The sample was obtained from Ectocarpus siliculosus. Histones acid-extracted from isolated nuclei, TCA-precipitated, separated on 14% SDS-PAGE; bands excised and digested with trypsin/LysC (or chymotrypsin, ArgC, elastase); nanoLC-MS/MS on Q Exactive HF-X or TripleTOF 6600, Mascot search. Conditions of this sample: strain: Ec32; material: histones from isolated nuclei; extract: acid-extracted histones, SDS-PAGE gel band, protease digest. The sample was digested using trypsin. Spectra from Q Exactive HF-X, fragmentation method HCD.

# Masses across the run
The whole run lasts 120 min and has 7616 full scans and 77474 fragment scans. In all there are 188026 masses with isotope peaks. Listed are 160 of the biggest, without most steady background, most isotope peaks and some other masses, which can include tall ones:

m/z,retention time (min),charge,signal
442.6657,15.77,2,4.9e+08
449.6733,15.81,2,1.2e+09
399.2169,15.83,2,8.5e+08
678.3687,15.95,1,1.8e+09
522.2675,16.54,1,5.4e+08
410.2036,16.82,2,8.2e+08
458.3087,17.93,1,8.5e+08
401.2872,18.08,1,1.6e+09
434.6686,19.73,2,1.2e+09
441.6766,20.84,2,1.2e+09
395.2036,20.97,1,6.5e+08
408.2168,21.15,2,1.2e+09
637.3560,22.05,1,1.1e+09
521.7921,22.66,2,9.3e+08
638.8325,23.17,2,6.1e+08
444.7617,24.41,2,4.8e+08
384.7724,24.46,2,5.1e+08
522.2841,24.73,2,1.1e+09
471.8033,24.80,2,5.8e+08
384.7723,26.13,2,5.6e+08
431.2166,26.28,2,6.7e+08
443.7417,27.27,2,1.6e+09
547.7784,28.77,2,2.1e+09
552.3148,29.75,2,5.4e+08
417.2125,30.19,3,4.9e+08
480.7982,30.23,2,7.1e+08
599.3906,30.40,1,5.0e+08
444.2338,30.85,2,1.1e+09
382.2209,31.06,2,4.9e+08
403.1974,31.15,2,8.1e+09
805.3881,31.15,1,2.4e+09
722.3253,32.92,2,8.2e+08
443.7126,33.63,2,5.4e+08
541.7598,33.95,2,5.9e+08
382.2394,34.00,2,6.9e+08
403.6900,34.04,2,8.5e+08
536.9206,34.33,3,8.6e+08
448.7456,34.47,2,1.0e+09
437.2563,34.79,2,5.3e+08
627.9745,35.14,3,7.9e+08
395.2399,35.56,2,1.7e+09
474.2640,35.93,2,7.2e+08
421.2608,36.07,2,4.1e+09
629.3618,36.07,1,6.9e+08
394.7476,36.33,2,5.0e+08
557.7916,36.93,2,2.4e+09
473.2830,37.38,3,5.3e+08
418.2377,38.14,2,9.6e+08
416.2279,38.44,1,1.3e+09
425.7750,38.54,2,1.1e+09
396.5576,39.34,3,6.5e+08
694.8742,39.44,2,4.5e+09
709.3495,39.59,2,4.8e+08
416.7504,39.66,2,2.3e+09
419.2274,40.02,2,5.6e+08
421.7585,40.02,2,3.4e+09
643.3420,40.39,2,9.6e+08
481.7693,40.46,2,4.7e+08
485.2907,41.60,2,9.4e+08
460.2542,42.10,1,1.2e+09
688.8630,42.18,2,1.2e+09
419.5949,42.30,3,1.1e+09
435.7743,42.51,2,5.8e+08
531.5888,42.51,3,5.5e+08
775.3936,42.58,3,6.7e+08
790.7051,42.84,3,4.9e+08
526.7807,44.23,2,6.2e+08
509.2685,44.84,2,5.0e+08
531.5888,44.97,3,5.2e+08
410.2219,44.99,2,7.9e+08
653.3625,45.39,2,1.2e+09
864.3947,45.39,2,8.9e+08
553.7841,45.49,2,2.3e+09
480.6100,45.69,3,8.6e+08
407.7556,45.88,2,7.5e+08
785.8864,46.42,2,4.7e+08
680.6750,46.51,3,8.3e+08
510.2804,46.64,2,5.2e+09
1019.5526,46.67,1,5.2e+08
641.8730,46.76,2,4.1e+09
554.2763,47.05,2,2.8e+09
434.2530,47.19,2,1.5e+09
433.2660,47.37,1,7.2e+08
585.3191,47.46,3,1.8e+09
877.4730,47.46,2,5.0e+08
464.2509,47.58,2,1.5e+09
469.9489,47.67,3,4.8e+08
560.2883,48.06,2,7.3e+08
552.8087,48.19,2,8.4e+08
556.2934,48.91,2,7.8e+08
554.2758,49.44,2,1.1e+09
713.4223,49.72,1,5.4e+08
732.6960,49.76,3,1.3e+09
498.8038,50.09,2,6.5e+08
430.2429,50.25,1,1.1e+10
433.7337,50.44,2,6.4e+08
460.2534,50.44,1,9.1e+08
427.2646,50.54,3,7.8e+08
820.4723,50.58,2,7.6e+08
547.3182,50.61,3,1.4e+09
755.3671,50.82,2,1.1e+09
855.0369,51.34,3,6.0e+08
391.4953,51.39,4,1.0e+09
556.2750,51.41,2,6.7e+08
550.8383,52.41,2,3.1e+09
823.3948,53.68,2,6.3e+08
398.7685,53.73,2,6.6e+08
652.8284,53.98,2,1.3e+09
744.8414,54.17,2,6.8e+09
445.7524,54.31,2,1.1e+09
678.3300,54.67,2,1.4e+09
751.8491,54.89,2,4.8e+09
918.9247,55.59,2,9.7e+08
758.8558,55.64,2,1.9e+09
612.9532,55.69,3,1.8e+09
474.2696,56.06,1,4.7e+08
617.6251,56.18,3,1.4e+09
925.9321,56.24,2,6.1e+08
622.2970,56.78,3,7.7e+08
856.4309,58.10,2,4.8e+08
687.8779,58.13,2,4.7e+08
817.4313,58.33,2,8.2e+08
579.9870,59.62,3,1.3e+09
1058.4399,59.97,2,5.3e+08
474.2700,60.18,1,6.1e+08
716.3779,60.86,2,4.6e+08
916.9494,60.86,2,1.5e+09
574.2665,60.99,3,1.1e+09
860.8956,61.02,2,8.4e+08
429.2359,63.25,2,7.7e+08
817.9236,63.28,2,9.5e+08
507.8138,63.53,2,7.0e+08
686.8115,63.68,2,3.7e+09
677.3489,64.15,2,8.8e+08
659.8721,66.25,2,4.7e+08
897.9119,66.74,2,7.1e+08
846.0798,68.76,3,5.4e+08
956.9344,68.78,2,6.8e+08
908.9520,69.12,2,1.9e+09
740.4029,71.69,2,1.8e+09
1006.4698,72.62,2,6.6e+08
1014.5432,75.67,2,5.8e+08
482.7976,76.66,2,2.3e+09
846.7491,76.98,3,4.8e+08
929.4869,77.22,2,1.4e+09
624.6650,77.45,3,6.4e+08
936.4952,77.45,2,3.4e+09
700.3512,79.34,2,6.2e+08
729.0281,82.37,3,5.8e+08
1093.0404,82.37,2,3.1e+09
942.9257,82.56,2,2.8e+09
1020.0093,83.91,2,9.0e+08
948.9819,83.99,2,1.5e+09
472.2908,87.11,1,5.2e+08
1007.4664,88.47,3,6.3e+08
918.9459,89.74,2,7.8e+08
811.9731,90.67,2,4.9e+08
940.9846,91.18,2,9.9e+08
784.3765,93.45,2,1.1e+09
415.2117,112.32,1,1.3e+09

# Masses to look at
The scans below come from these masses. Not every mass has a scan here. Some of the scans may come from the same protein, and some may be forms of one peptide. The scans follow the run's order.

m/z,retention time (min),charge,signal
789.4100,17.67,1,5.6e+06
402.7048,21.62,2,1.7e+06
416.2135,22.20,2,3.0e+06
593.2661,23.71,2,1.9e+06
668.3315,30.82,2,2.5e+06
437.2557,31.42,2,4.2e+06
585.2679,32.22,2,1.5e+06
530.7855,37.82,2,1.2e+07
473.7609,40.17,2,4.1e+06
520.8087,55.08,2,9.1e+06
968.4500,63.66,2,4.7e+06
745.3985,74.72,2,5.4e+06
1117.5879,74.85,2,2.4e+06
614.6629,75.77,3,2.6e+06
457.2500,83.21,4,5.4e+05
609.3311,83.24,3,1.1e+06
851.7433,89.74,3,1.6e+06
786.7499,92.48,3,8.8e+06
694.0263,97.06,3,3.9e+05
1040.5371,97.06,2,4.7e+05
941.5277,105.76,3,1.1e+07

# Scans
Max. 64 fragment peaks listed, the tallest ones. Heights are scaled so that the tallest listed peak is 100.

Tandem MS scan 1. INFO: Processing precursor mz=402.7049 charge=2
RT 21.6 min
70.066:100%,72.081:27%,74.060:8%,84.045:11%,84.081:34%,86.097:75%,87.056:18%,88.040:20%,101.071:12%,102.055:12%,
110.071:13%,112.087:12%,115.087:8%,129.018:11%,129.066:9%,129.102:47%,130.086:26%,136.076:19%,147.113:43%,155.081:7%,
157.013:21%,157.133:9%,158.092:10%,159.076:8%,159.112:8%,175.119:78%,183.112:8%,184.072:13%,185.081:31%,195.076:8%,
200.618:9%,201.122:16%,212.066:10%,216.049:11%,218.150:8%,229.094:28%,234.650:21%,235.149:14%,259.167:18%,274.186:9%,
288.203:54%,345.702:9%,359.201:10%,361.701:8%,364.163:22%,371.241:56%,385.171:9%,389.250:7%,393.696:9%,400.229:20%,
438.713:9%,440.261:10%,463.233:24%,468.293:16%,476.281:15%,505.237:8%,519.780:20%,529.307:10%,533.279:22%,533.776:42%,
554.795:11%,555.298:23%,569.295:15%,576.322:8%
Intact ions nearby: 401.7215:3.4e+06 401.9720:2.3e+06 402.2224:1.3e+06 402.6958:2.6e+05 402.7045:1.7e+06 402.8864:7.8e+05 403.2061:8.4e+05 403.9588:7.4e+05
Sequence: NNIVGC[+57.0215]K
Reliability: good
Alternatives: none
Source protein: Eukaryotic translation initiation factor 3 subunit F (EIF3f, D8LDJ7)
Peaks accounted for: 147.113 -> y1, 364.163 -> y3, 463.233 -> y4, 576.322 -> y5, 229.094 -> b2, 129.102 -> y1-H2O, 130.086 -> y1-NH3, 212.066 -> b2-NH3, 87.056 -> a1, 393.696 -> precursor-H2O++, 72.081 -> immonium V, 84.081 -> immonium K-NH3, 86.097 -> immonium L/I

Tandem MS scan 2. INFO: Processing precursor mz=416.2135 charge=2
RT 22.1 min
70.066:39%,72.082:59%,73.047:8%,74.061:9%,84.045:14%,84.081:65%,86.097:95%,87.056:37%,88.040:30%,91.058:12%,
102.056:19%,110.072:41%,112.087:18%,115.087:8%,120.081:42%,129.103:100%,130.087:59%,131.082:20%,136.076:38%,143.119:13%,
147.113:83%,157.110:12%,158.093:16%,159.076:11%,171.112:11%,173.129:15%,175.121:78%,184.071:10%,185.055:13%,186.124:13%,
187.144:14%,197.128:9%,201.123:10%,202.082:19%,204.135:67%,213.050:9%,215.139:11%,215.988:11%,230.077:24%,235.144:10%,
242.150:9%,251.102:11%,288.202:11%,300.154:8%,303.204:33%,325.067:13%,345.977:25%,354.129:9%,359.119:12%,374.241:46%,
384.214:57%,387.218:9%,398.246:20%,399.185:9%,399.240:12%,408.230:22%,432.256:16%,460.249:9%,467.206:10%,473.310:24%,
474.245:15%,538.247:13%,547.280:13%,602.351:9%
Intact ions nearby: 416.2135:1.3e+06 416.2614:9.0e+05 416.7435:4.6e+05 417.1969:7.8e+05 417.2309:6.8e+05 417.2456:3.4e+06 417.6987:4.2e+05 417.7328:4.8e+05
Sequence: NDEVAVGK
Reliability: firm
Alternatives: none
Source protein: Eukaryotic translation initiation factor 3 subunit F (EIF3f, D8LDJ7)
Peaks accounted for: 147.113 -> y1, 204.135 -> y2, 303.204 -> y3, 374.241 -> y4, 473.310 -> y5, 602.351 -> y6, 230.077 -> b2, 359.119 -> b3, 129.103 -> y1-H2O, 130.087 -> y1-NH3, 186.124 -> y2-H2O, 213.050 -> b2-NH3, 87.056 -> a1, 202.082 -> a2, 300.154 -> internal EVA, 72.082 -> immonium V, 84.045 -> immonium E-H2O, 84.081 -> immonium K-NH3, 88.040 -> immonium D, 102.056 -> immonium E

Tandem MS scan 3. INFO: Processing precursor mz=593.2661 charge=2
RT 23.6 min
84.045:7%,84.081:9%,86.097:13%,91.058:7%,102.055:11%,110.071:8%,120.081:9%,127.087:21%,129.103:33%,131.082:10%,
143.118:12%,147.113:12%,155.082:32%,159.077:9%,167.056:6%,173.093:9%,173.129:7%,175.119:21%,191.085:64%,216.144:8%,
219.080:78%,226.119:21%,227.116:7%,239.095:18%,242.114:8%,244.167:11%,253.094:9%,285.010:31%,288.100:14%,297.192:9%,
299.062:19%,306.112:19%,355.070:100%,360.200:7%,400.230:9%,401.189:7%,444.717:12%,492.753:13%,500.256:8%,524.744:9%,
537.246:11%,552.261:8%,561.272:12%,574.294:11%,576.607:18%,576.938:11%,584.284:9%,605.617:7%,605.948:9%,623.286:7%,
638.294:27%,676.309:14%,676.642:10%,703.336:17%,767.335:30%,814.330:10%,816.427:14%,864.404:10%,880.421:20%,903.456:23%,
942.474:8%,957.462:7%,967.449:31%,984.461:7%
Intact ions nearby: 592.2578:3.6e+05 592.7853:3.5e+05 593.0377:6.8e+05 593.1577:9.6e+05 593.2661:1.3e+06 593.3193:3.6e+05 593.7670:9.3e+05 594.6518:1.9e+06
Sequence: M[+15.9949]ASLETSM[+15.9949]QR
Reliability: firm
Alternatives: none
Source protein: Eukaryotic translation initiation factor 3 subunit F (EIF3f, D8LDJ7)
Peaks accounted for: 175.119 -> y1, 537.246 -> y4, 638.294 -> y5, 767.335 -> y6, 880.421 -> y7, 967.449 -> y8, 219.080 -> b2, 306.112 -> b3, 574.294 -> y5-CH4SO, 703.336 -> y6-CH4SO, 816.427 -> y7-CH4SO, 903.456 -> y8-CH4SO, 155.082 -> b2-CH4SO, 242.114 -> b3-CH4SO, 288.100 -> b3-H2O, 401.189 -> b4-H2O, 191.085 -> a2, 561.272 -> precursor-CH4SO++, 84.045 -> immonium E-H2O, 86.097 -> immonium L/I, 102.055 -> immonium E

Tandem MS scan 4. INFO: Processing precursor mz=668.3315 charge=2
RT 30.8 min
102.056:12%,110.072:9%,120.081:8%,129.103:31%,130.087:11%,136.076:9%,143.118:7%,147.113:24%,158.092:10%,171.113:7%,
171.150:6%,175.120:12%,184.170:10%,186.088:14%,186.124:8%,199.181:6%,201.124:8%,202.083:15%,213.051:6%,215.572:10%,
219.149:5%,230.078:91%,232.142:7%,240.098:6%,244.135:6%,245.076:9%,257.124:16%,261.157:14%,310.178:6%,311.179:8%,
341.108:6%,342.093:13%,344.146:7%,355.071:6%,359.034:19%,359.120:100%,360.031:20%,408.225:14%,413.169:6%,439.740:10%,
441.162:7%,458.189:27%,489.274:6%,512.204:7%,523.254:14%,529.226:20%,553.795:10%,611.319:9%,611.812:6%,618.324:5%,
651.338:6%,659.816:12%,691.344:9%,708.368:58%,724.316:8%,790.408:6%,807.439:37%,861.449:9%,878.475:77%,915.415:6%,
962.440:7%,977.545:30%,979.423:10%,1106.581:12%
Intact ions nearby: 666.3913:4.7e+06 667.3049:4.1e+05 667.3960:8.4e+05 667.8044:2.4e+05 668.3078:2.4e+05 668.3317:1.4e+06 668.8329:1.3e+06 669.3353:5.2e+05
Relative to scan 2, this peptide measures about 504.24 Da heavier. Shared peaks include scan 2's b2, b3 and y1. Shifted by that mass: scan 2's y2 to 708.368 (y6 here), y3 to 807.439 (y7 here), y4 to 878.475 (y8 here), y5 to 977.545 (y9 here), y6 to 1106.581 (y10 here).
Sequence: NDEVAVGKDFNK
Reliability: firm
Alternatives: none
Source protein: Eukaryotic translation initiation factor 3 subunit F (EIF3f, D8LDJ7)
Peaks accounted for: 147.113 -> y1, 261.157 -> y2, 408.225 -> y3, 523.254 -> y4, 708.368 -> y6, 807.439 -> y7, 878.475 -> y8, 439.740 -> y8++, 977.545 -> y9, 489.274 -> y9++, 1106.581 -> y10, 553.795 -> y10++, 230.078 -> b2, 359.120 -> b3, 458.189 -> b4, 529.226 -> b5, 129.103 -> y1-H2O, 130.087 -> y1-NH3, 691.344 -> y6-NH3, 790.408 -> y7-NH3, 861.449 -> y8-NH3, 213.051 -> b2-NH3, 341.108 -> b3-H2O, 342.093 -> b3-NH3, 441.162 -> b4-NH3, 512.204 -> b5-NH3, 202.083 -> a2, 659.816 -> precursor-NH3++, 143.118 -> internal VA-CO, 171.113 -> internal VA, 186.124 -> internal GK, 245.076 -> internal DE, 344.146 -> internal DEV, 102.056 -> immonium E, 120.081 -> immonium F

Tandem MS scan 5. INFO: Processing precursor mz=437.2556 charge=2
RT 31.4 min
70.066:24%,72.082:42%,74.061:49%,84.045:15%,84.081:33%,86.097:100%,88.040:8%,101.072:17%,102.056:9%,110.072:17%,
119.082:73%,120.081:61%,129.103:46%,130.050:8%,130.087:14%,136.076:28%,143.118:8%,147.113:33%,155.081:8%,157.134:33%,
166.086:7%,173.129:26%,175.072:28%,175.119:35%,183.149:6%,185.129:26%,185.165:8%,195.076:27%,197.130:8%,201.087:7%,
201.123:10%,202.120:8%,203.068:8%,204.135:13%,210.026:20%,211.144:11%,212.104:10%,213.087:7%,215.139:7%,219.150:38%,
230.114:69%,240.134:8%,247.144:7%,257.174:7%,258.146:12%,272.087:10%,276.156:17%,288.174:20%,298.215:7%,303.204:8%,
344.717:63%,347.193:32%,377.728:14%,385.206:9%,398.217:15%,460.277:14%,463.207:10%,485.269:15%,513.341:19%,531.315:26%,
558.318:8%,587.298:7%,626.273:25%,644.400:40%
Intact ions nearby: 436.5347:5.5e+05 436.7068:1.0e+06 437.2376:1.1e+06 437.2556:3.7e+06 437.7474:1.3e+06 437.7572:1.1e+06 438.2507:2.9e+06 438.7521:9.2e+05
Sequence: TQLAIAEK
Reliability: firm
Alternatives: none
Source protein: Eukaryotic translation initiation factor 3 subunit F (EIF3f, D8LDJ7)
Peaks accounted for: 147.113 -> y1, 276.156 -> y2, 347.193 -> y3, 460.277 -> y4, 531.315 -> y5, 644.400 -> y6, 230.114 -> b2, 129.103 -> y1-H2O, 130.087 -> y1-NH3, 258.146 -> y2-H2O, 377.728 -> y7-H2O++, 212.104 -> b2-H2O, 213.087 -> b2-NH3, 74.061 -> a1, 202.120 -> a2, 298.215 -> internal LAI, 385.206 -> internal AIAE, 84.045 -> immonium E-H2O, 84.081 -> immonium K-NH3, 86.097 -> immonium L/I, 101.072 -> immonium Q, 102.056 -> immonium E

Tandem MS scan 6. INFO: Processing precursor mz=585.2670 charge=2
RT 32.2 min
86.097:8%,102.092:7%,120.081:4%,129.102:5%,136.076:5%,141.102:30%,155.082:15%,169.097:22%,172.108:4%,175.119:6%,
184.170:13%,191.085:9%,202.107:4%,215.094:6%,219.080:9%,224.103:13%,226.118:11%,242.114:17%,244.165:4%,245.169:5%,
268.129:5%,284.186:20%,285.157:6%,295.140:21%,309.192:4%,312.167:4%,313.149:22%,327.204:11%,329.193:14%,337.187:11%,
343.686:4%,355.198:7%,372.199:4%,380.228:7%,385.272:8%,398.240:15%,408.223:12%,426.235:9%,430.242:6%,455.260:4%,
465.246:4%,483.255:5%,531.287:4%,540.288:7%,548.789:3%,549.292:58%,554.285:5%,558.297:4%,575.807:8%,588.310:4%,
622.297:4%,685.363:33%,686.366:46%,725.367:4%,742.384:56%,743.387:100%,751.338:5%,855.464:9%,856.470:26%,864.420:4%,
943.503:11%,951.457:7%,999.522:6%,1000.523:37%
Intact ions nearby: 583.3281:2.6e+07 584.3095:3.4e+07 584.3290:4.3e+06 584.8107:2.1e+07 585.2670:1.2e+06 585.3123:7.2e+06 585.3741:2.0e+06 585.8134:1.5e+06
Compared with scan 3, the neutral mass is about 16.00 Da lighter. The peaks in common include scan 3's b2 and y1. Moved by the same mass: that scan's y5 to 622.297, y6 to 751.338, y7 to 864.420, y8 to 951.457.
Sequence: M[+15.9949]ASLETSMQR
Reliability: good
Alternatives: none
Source protein: Eukaryotic translation initiation factor 3 subunit F (EIF3f, D8LDJ7)
Peaks accounted for: 175.119 -> y1, 622.297 -> y5, 751.338 -> y6, 864.420 -> y7, 951.457 -> y8, 219.080 -> b2, 155.082 -> b2-CH4SO, 242.114 -> b3-CH4SO, 355.198 -> b4-CH4SO, 191.085 -> a2, 86.097 -> immonium L/I
Further peaks fit a co-eluting peptide: APGSIGPGTTPGR/2 at m/z 584.31, with 169.097 -> b2, 226.118 -> b3, 313.149 -> b4, 329.193 -> y3, 426.235 -> b5, 430.242 -> y4, 483.255 -> b6, 531.287 -> y5, 588.310 -> y6, 685.363 -> y7, 742.384 -> y8, 855.464 -> y9, 999.522 -> y11

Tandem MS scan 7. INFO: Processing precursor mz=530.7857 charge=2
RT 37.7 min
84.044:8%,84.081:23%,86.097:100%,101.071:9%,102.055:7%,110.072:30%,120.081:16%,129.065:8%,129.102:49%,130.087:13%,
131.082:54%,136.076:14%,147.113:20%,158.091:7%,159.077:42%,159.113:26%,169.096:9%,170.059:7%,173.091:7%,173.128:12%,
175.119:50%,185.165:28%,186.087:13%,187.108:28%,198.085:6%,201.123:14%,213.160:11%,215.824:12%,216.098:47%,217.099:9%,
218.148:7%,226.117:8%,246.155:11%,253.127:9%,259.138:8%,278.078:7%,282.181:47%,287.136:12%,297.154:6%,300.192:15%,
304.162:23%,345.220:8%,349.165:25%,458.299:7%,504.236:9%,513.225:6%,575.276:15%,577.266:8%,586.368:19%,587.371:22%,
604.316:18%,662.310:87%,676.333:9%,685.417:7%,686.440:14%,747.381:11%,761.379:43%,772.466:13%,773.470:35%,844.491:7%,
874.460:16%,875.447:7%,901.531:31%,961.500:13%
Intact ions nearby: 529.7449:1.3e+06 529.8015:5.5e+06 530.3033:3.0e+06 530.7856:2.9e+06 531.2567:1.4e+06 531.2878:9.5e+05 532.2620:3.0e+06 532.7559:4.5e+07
Sequence: VSLVSAEAER
Reliability: firm
Alternatives: none
Source protein: Eukaryotic translation initiation factor 3 subunit F (EIF3f, D8LDJ7)
Peaks accounted for: 175.119 -> y1, 304.162 -> y2, 575.276 -> y5, 662.310 -> y6, 761.379 -> y7, 874.460 -> y8, 961.500 -> y9, 187.108 -> b2, 300.192 -> b3, 158.091 -> y1-NH3, 287.136 -> y2-NH3, 169.096 -> b2-H2O, 282.181 -> b3-H2O, 159.113 -> a2, 84.044 -> immonium E-H2O, 86.097 -> immonium L/I, 102.055 -> immonium E

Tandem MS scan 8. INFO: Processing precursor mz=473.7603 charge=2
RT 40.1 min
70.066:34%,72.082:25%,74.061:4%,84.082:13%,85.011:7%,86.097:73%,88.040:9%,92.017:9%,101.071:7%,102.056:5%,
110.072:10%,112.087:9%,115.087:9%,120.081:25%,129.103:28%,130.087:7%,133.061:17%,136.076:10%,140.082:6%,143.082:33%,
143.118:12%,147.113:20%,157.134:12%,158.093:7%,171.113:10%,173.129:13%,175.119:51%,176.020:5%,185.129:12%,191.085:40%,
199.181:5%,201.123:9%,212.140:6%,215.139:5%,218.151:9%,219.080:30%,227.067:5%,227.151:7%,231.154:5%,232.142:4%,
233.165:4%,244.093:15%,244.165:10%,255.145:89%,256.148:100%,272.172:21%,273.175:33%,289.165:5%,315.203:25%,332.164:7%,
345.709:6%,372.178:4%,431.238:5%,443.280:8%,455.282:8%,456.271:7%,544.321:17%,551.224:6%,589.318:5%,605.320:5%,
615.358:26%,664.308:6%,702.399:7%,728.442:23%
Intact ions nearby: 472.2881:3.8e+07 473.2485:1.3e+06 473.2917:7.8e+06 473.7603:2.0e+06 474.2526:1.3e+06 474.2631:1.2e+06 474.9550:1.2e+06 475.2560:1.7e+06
Sequence: SMLALQQR
Reliability: firm
Alternatives: none
Source protein: Eukaryotic translation initiation factor 3 subunit F (EIF3f, D8LDJ7)
Peaks accounted for: 175.119 -> y1, 431.238 -> y3, 544.321 -> y4, 615.358 -> y5, 728.442 -> y6, 219.080 -> b2, 332.164 -> b3, 158.093 -> y1-NH3, 191.085 -> a2, 86.097 -> immonium L/I, 101.071 -> immonium Q, 112.087 -> immonium R-NH3

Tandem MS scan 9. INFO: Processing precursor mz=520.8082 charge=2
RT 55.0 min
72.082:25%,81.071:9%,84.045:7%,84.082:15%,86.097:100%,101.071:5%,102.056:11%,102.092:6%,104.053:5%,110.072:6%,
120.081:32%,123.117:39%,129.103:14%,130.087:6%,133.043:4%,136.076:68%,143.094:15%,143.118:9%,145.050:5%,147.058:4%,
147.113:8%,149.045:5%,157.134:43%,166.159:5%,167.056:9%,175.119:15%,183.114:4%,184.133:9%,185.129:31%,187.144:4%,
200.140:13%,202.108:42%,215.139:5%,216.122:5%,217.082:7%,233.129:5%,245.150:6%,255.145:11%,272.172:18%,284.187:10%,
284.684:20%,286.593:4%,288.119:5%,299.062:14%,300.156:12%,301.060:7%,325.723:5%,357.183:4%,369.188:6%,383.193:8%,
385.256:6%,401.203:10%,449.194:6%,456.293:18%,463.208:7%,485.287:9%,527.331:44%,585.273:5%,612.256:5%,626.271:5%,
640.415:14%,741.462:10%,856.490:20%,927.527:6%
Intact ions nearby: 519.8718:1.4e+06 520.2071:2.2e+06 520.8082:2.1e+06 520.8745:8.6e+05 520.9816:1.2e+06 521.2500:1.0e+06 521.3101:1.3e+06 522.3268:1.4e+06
Sequence: LADTLAAIPR
Reliability: firm
Alternatives: none
Source protein: Eukaryotic translation initiation factor 3 subunit F (EIF3f, D8LDJ7)
Peaks accounted for: 175.119 -> y1, 272.172 -> y2, 385.256 -> y3, 456.293 -> y4, 527.331 -> y5, 640.415 -> y6, 741.462 -> y7, 856.490 -> y8, 927.527 -> y9, 185.129 -> b2, 300.156 -> b3, 401.203 -> b4, 255.145 -> y2-NH3, 383.193 -> b4-H2O, 157.134 -> a2, 187.144 -> internal TL-CO, 215.139 -> internal TL, 217.082 -> internal DT, 288.119 -> internal ADT, 86.097 -> immonium L/I

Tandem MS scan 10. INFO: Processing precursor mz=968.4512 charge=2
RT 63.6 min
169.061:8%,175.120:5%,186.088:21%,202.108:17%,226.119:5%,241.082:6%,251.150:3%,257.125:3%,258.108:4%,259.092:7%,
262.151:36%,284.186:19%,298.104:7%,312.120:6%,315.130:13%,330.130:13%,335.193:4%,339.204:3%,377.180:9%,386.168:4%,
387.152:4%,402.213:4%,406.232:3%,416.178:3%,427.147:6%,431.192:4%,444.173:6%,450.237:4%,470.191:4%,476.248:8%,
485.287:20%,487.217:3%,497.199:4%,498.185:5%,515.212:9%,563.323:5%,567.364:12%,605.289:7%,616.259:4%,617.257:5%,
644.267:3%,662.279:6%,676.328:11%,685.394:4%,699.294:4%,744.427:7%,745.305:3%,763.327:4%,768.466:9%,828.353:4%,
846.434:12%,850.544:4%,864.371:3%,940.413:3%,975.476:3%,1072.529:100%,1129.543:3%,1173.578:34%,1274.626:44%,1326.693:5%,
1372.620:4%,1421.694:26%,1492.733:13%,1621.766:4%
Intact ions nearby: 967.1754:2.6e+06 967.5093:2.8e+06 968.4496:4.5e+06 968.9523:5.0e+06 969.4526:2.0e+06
Sequence: GQEEAFTTPEGLAEVDSR
Reliability: firm
Alternatives: none
Source protein: Eukaryotic translation initiation factor 3 subunit F (EIF3f, D8LDJ7)
Peaks accounted for: 175.120 -> y1, 262.151 -> y2, 377.180 -> y3, 476.248 -> y4, 605.289 -> y5, 676.328 -> y6, 846.434 -> y8, 975.476 -> y9, 1072.529 -> y10, 1173.578 -> y11, 1274.626 -> y12, 1421.694 -> y13, 1492.733 -> y14, 1621.766 -> y15, 186.088 -> b2, 315.130 -> b3, 444.173 -> b4, 515.212 -> b5, 662.279 -> b6, 763.327 -> b7, 864.371 -> b8, 169.061 -> b2-NH3, 298.104 -> b3-NH3, 427.147 -> b4-NH3, 497.199 -> b5-H2O, 498.185 -> b5-NH3, 644.267 -> b6-H2O, 416.178 -> a4, 487.217 -> a5, 241.082 -> internal EE-H2O, 258.108 -> internal QE, 259.092 -> internal EE, 312.120 -> internal EEA-H2O, 330.130 -> internal EEA, 387.152 -> internal QEE

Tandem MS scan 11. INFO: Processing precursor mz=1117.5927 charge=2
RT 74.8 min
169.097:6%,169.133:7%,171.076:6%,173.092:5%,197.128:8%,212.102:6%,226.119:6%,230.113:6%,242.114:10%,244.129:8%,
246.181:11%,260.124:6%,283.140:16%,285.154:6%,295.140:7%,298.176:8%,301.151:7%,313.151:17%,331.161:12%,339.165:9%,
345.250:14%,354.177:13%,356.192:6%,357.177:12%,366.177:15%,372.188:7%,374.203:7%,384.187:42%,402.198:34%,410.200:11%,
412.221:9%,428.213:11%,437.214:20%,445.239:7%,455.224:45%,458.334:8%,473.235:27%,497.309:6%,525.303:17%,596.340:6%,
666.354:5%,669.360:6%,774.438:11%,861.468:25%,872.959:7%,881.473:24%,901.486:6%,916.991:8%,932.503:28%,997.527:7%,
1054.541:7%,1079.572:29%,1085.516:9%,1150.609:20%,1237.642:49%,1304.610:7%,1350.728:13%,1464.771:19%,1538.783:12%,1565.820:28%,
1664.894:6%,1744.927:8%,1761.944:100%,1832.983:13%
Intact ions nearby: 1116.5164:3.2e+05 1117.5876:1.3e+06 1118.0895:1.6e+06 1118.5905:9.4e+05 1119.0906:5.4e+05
Sequence: AATSAAPVTNLSAFASSNDIVVK
Reliability: firm
Alternatives: none
Source protein: Eukaryotic translation initiation factor 3 subunit F (EIF3f, D8LDJ7)
Peaks accounted for: 246.181 -> y2, 345.250 -> y3, 458.334 -> y4, 774.438 -> y7, 861.468 -> y8, 932.503 -> y9, 1079.572 -> y10, 1150.609 -> y11, 1237.642 -> y12, 1350.728 -> y13, 1464.771 -> y14, 1565.820 -> y15, 1664.894 -> y16, 1761.944 -> y17, 881.473 -> y17++, 1832.983 -> y18, 916.991 -> y18++, 244.129 -> b3, 331.161 -> b4, 402.198 -> b5, 473.235 -> b6, 669.360 -> b8, 997.527 -> b11, 1744.927 -> y17-NH3, 872.959 -> y17-NH3++, 226.119 -> b3-H2O, 313.151 -> b4-H2O, 384.187 -> b5-H2O, 455.224 -> b6-H2O, 374.203 -> a5, 445.239 -> a6, 169.097 -> internal AP, 169.133 -> internal PV-CO, 173.092 -> internal AT, 197.128 -> internal PV, 212.102 -> internal SAA-H2O, 230.113 -> internal SAA, 242.114 -> internal ATS-H2O, 260.124 -> internal ATS, 298.176 -> internal PVT, 412.221 -> internal PVTN, 525.303 -> internal PVTNL

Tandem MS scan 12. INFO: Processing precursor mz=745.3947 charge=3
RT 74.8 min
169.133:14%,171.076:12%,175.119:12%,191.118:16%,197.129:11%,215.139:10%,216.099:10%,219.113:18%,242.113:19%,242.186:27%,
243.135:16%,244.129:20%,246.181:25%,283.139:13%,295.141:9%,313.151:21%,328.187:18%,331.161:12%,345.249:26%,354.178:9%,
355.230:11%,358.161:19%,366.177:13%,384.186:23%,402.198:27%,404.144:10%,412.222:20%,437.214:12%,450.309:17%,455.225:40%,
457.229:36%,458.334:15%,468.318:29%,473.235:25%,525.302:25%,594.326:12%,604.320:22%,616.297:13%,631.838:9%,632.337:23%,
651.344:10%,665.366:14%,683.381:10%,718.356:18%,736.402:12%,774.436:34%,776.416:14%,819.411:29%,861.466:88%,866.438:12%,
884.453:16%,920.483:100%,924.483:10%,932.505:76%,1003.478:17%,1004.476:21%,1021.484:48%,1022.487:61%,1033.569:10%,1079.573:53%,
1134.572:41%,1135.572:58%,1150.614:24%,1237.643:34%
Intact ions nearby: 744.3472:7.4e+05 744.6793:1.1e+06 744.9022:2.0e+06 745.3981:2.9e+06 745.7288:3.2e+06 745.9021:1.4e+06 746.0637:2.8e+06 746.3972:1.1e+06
Same neutral mass as scan 11, in a different charge state and at about the same time. Recurring here: that scan's y3, y4, y7, y8, y9, y10, y11 and y12.
Sequence: AATSAAPVTNLSAFASSNDIVVK
Reliability: firm
Alternatives: none
Source protein: Eukaryotic translation initiation factor 3 subunit F (EIF3f, D8LDJ7)
Peaks accounted for: 246.181 -> y2, 345.249 -> y3, 458.334 -> y4, 774.436 -> y7, 861.466 -> y8, 932.505 -> y9, 1079.573 -> y10, 1150.614 -> y11, 1237.643 -> y12, 244.129 -> b3, 331.161 -> b4, 402.198 -> b5, 473.235 -> b6, 884.453 -> b10, 313.151 -> b4-H2O, 384.186 -> b5-H2O, 455.225 -> b6-H2O, 651.344 -> b8-H2O, 866.438 -> b10-H2O, 404.144 -> internal SSND, 412.222 -> internal PVTN, 525.302 -> internal PVTNL
Further peaks fit a co-eluting peptide: VDLEIPTAFAQASK/2 at m/z 745.40, with 328.187 -> b3, 457.229 -> b4, 920.483 -> y9, 1033.569 -> y10

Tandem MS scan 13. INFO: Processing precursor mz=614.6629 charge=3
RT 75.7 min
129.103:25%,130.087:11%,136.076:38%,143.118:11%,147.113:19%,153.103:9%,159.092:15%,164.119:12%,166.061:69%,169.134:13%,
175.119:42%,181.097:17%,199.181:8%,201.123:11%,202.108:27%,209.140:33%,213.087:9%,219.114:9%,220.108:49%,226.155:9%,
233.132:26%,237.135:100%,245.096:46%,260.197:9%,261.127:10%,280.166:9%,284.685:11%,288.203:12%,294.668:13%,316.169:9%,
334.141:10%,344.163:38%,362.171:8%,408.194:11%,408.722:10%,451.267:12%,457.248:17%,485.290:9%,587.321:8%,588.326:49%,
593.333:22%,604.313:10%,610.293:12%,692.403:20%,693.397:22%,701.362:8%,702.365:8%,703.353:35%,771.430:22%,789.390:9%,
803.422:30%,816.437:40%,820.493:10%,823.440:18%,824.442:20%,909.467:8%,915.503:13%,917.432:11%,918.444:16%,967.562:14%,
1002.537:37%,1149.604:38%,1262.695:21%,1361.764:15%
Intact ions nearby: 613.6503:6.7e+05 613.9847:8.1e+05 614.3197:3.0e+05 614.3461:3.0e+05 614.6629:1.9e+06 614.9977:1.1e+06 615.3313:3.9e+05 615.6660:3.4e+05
Sequence: VHPM[+15.9949]VLFSVLDHYLR
Reliability: firm
Alternatives: none
Source protein: Eukaryotic translation initiation factor 3 subunit F (EIF3f, D8LDJ7)
Peaks accounted for: 175.119 -> y1, 288.203 -> y2, 451.267 -> y3, 588.326 -> y4, 294.668 -> y4++, 703.353 -> y5, 816.437 -> y6, 408.722 -> y6++, 915.503 -> y7, 1002.537 -> y8, 1149.604 -> y9, 1262.695 -> y10, 1361.764 -> y11, 803.422 -> y13++, 237.135 -> b2, 771.430 -> y13-CH4SO++, 909.467 -> b8-H2O, 209.140 -> a2, 593.333 -> precursor-CH4SO+++, 245.096 -> internal PM[+15.9949], 344.163 -> internal PM[+15.9949]V, 457.248 -> internal PM[+15.9949]VL, 604.313 -> internal PM[+15.9949]VLF, 136.076 -> immonium Y

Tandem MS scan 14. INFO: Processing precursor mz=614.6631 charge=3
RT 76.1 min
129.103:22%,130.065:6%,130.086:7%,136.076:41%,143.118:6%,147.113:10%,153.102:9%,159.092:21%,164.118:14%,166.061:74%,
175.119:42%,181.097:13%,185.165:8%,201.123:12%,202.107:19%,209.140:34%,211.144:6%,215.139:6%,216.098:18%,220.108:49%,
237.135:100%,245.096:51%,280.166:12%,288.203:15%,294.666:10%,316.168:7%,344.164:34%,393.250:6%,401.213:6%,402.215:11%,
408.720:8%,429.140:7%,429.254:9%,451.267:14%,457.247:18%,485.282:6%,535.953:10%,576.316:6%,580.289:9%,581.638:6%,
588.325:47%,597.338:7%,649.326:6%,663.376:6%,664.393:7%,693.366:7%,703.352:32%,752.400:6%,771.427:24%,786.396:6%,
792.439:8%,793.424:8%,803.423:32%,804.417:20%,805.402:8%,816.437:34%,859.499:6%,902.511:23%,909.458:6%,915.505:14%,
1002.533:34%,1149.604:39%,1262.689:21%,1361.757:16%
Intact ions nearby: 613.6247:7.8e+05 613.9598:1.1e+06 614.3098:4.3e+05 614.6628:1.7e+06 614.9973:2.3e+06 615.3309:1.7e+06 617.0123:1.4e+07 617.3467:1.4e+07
The same precursor as scan 13 and at about the same time. Recurring here: scan 13's y6, y6++, y7, y8, y9, y10, y11 and y13++.
Sequence: VHPM[+15.9949]VLFSVLDHYLR
Reliability: firm
Alternatives: none
Source protein: Eukaryotic translation initiation factor 3 subunit F (EIF3f, D8LDJ7)
Peaks accounted for: 175.119 -> y1, 288.203 -> y2, 451.267 -> y3, 588.325 -> y4, 294.666 -> y4++, 703.352 -> y5, 816.437 -> y6, 408.720 -> y6++, 915.505 -> y7, 1002.533 -> y8, 1149.604 -> y9, 1262.689 -> y10, 1361.757 -> y11, 803.423 -> y13++, 535.953 -> y13+++, 581.638 -> y14+++, 237.135 -> b2, 580.289 -> b5, 771.427 -> y13-CH4SO++, 909.458 -> b8-H2O, 209.140 -> a2, 245.096 -> internal PM[+15.9949], 344.164 -> internal PM[+15.9949]V, 457.247 -> internal PM[+15.9949]VL, 136.076 -> immonium Y

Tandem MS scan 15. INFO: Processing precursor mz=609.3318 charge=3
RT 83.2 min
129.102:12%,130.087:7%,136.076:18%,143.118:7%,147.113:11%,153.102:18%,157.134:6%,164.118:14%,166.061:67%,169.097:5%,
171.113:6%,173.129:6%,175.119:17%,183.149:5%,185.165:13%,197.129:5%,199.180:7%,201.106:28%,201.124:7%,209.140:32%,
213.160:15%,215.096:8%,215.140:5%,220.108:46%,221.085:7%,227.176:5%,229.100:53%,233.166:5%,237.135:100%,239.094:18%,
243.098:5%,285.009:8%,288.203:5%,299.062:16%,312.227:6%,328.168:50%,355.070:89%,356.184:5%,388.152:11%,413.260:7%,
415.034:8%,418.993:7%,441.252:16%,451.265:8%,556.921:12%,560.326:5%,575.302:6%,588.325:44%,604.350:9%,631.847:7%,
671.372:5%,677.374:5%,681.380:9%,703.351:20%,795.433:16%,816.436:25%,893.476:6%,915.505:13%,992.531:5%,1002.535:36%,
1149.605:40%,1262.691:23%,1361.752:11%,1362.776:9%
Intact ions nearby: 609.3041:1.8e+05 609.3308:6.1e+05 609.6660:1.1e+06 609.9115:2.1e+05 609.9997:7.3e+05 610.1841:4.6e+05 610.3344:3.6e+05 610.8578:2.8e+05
Relative to scan 13, the neutral mass is about 15.99 Da lighter. Recurring here: scan 13's y4, y5, y6, y7, y8, y9, y10 and y11. Shifted by that mass, divided by the ion's charge: that scan's y13++ to 795.433.
Sequence: VHPMVLFSVLDHYLR
Reliability: firm
Alternatives: none
Source protein: Eukaryotic translation initiation factor 3 subunit F (EIF3f, D8LDJ7)
Peaks accounted for: 175.119 -> y1, 288.203 -> y2, 451.265 -> y3, 588.325 -> y4, 703.351 -> y5, 816.436 -> y6, 915.505 -> y7, 1002.535 -> y8, 1149.605 -> y9, 575.302 -> y9++, 1262.691 -> y10, 631.847 -> y10++, 1361.752 -> y11, 681.380 -> y11++, 795.433 -> y13++, 237.135 -> b2, 677.374 -> b6, 893.476 -> b8-H2O, 992.531 -> b9-H2O, 209.140 -> a2, 185.165 -> internal VL-CO, 201.106 -> internal PM-CO, 213.160 -> internal VL, 229.100 -> internal PM, 328.168 -> internal PMV, 441.252 -> internal PMVL, 136.076 -> immonium Y

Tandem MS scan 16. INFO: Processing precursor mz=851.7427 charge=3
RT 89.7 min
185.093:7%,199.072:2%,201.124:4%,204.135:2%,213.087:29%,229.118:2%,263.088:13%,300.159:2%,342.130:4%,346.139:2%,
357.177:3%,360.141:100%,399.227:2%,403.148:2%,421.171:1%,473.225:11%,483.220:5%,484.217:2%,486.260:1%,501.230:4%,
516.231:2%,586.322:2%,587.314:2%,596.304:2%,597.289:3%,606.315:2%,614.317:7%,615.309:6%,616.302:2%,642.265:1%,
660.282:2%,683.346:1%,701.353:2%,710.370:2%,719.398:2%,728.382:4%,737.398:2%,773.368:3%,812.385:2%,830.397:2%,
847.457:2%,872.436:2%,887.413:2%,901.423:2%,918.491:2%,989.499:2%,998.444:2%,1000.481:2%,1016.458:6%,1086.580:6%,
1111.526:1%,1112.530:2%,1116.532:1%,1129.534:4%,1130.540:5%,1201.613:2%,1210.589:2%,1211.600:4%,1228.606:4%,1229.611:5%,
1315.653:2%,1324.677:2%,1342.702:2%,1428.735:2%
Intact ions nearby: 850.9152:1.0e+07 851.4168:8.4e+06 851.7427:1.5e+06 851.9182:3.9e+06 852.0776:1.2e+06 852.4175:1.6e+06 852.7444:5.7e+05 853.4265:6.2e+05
Sequence: [+42.0106]-SSFGGGSGSM[+15.9949]LVLNDPAAQLSSVEGK
Reliability: good
Alternatives: none
Source protein: Eukaryotic translation initiation factor 3 subunit F (EIF3f, D8LDJ7)
Peaks accounted for: 204.135 -> y2, 606.315 -> y6, 719.398 -> y7, 847.457 -> y8, 918.491 -> y9, 1086.580 -> y11, 1201.613 -> y12, 1315.653 -> y13, 1428.735 -> y14, 421.171 -> b4, 486.260 -> y10-H2O++, 199.072 -> b2-H2O, 346.139 -> b3-H2O
Further peaks fit a co-eluting peptide: DIQSGISEGEIVIPDE/2 at m/z 850.92, with 229.118 -> b2, 263.088 -> y2, 357.177 -> b3, 360.141 -> y3, 473.225 -> y4, 501.230 -> b5, 614.317 -> b6, 701.353 -> b7, 830.397 -> b8, 887.413 -> b9, 1000.481 -> y9, 1016.458 -> b10, 1129.534 -> b11, 1228.606 -> b12

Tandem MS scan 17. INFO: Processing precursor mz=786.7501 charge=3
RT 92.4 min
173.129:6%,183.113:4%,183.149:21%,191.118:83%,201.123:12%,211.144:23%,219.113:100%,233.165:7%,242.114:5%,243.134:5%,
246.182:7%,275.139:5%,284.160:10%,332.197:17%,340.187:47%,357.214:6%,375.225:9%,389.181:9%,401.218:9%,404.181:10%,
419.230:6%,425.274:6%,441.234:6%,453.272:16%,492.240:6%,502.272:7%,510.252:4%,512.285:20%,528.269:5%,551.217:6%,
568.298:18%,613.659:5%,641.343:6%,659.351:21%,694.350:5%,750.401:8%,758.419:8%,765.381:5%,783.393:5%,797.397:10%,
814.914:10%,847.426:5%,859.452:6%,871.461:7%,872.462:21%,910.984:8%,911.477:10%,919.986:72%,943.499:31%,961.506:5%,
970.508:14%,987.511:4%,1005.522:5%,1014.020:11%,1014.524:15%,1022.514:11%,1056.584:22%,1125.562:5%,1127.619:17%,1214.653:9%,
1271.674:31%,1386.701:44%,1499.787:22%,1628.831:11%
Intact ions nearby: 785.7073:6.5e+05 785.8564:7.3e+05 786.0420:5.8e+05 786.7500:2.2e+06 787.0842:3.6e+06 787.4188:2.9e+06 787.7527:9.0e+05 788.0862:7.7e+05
Sequence: AFISTPLEIDGSALANVFHEVK
Reliability: firm
Alternatives: none
Source protein: Eukaryotic translation initiation factor 3 subunit F (EIF3f, D8LDJ7)
Peaks accounted for: 246.182 -> y2, 375.225 -> y3, 512.285 -> y4, 659.351 -> y5, 758.419 -> y6, 872.462 -> y7, 943.499 -> y8, 1056.584 -> y9, 1127.619 -> y10, 1214.653 -> y11, 1271.674 -> y12, 1386.701 -> y13, 1499.787 -> y14, 750.401 -> y14++, 1628.831 -> y15, 814.914 -> y15++, 871.461 -> y16++, 919.986 -> y17++, 970.508 -> y18++, 1014.020 -> y19++, 219.113 -> b2, 332.197 -> b3, 419.230 -> b4, 859.452 -> b8, 357.214 -> y3-H2O, 641.343 -> y5-H2O, 910.984 -> y17-H2O++, 911.477 -> y17-NH3++, 961.506 -> y18-H2O++, 1005.522 -> y19-NH3++, 401.218 -> b4-H2O, 191.118 -> a2, 173.129 -> internal IS-CO, 183.113 -> internal IS-H2O, 183.149 -> internal PL-CO, 201.123 -> internal IS, 211.144 -> internal PL, 243.134 -> internal LE, 340.187 -> internal PLE, 441.234 -> internal TPLE, 453.272 -> internal PLEI, 568.298 -> internal PLEID, 1014.524 -> y19++ iso1

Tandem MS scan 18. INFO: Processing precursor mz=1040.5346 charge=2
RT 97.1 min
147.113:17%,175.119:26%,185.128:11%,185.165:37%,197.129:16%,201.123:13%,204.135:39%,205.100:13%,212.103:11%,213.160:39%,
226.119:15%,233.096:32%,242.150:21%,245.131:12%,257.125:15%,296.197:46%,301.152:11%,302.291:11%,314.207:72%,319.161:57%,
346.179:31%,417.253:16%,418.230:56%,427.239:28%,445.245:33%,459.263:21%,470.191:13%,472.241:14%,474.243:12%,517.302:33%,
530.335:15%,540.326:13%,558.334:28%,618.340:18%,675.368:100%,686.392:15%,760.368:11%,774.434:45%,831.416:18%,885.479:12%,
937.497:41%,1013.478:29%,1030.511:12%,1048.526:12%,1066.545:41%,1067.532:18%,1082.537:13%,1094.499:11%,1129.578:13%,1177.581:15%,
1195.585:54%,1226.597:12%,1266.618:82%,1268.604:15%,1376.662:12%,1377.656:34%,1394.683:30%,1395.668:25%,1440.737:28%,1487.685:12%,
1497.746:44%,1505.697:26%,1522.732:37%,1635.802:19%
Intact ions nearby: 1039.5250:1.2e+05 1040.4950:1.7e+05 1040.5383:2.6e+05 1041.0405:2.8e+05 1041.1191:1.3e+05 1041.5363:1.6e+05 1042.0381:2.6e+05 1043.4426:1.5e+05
Sequence: LVTMLQQAEEYVGTVVDGK
Reliability: firm
Alternatives: none
Source protein: Eukaryotic translation initiation factor 3 subunit F (EIF3f, D8LDJ7)
Peaks accounted for: 147.113 -> y1, 204.135 -> y2, 319.161 -> y3, 418.230 -> y4, 517.302 -> y5, 618.340 -> y6, 675.368 -> y7, 774.434 -> y8, 937.497 -> y9, 1066.545 -> y10, 1195.585 -> y11, 1266.618 -> y12, 1394.683 -> y13, 1522.732 -> y14, 1635.802 -> y15, 213.160 -> b2, 314.207 -> b3, 445.245 -> b4, 558.334 -> b5, 686.392 -> b6, 885.479 -> b8, 301.152 -> y3-H2O, 1048.526 -> y10-H2O, 1177.581 -> y11-H2O, 1376.662 -> y13-H2O, 1377.656 -> y13-NH3, 1505.697 -> y14-NH3, 296.197 -> b3-H2O, 427.239 -> b4-H2O, 540.326 -> b5-H2O, 185.165 -> a2, 417.253 -> a4, 530.335 -> a5, 201.123 -> internal VT, 205.100 -> internal TM-CO, 233.096 -> internal TM, 242.150 -> internal LQ, 245.131 -> internal ML, 257.125 -> internal QQ, 346.179 -> internal TML

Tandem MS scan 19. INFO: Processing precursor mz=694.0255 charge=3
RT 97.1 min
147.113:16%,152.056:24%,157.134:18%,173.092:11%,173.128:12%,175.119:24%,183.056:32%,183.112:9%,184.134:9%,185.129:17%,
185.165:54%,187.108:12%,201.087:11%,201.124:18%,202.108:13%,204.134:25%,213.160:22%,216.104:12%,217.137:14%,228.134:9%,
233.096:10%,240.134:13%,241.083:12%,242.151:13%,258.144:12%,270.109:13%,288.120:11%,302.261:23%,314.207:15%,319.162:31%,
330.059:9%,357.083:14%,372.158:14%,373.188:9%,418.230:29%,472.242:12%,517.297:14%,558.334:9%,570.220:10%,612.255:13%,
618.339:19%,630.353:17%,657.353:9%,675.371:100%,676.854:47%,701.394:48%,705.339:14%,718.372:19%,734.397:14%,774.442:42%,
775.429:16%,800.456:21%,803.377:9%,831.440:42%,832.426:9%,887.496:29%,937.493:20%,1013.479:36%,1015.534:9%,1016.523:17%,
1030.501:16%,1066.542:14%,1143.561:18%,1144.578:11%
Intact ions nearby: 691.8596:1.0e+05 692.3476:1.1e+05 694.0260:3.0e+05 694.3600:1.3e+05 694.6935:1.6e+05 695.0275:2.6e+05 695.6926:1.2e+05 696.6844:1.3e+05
Same neutral mass as scan 18, in a different charge state and at about the same time. Recurring here: scan 18's y3, y4, y5, y6, y7, y8, y9 and y10.
Sequence: LVTMLQQAEEYVGTVVDGK
Reliability: firm
Alternatives: none
Source protein: Eukaryotic translation initiation factor 3 subunit F (EIF3f, D8LDJ7)
Peaks accounted for: 147.113 -> y1, 204.134 -> y2, 319.162 -> y3, 418.230 -> y4, 517.297 -> y5, 618.339 -> y6, 675.371 -> y7, 774.442 -> y8, 937.493 -> y9, 1066.542 -> y10, 213.160 -> b2, 314.207 -> b3, 558.334 -> b5, 1143.561 -> b10, 187.108 -> y2-NH3, 657.353 -> y7-H2O, 185.165 -> a2, 240.134 -> internal VGT-H2O, 258.144 -> internal VGT, 373.188 -> internal MLQ

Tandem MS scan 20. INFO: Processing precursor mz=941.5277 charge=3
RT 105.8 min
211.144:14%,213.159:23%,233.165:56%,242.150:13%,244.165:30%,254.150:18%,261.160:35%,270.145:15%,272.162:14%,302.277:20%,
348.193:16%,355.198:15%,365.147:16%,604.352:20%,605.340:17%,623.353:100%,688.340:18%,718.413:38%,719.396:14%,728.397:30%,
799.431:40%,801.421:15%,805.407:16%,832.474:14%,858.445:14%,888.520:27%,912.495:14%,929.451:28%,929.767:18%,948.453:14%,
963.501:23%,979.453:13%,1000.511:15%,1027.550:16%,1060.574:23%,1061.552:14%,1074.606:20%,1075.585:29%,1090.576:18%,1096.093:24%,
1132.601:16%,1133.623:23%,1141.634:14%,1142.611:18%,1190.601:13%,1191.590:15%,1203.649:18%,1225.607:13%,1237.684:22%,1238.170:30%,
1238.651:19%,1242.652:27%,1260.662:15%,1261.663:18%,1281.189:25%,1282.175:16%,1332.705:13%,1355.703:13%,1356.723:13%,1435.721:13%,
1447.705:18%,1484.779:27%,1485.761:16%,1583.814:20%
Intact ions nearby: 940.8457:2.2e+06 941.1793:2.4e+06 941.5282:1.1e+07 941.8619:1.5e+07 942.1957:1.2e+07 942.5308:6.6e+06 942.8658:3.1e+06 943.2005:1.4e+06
Sequence: VIGTLLGTVTANVVEITNSFAVPHLEK
Reliability: tentative
Alternatives: none
Source protein: Eukaryotic translation initiation factor 3 subunit F (EIF3f, D8LDJ7), if the peptide is right
Peaks accounted for: 623.353 -> y5, 1027.550 -> y9, 1242.652 -> y11, 1484.779 -> y13, 213.159 -> b2, 605.340 -> y5-H2O, 1225.607 -> y11-NH3

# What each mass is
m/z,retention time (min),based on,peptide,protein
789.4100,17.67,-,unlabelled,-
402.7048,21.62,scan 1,NNIVGC[+57.0215]K,EIF3f
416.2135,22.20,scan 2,NDEVAVGK,EIF3f
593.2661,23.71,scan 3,M[+15.9949]ASLETSM[+15.9949]QR,EIF3f
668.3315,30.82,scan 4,NDEVAVGKDFNK,EIF3f
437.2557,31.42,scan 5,TQLAIAEK,EIF3f
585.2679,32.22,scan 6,M[+15.9949]ASLETSMQR,EIF3f
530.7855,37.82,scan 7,VSLVSAEAER,EIF3f
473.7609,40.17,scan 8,SMLALQQR,EIF3f
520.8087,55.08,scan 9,LADTLAAIPR,EIF3f
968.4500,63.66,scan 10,GQEEAFTTPEGLAEVDSR,EIF3f
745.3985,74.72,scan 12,AATSAAPVTNLSAFASSNDIVVK,EIF3f
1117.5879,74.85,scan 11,AATSAAPVTNLSAFASSNDIVVK,EIF3f
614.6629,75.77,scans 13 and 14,VHPM[+15.9949]VLFSVLDHYLR,EIF3f
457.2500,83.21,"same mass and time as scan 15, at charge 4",VHPMVLFSVLDHYLR,EIF3f
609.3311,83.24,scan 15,VHPMVLFSVLDHYLR,EIF3f
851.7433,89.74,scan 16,[+42.0106]-SSFGGGSGSM[+15.9949]LVLNDPAAQLSSVEGK,EIF3f
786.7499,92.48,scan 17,AFISTPLEIDGSALANVFHEVK,EIF3f
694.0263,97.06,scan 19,LVTMLQQAEEYVGTVVDGK,EIF3f
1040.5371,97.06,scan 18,LVTMLQQAEEYVGTVVDGK,EIF3f
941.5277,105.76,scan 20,VIGTLLGTVTANVVEITNSFAVPHLEK (uncertain),"EIF3f, if the peptide is right"

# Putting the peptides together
- Scans 1, 2, 3, 4, 5, 6, 7, 8, 9, 10, 11, 12, 13, 14, 15, 16, 17, 18 and 19: 14 peptides of Eukaryotic translation initiation factor 3 subunit F (EIF3f, D8LDJ7). These scans cover residues 2-65, 100-119, 168-206, 215-261, 272-281 and 310-317 of its 320 residues. Scan 20 may belong here too.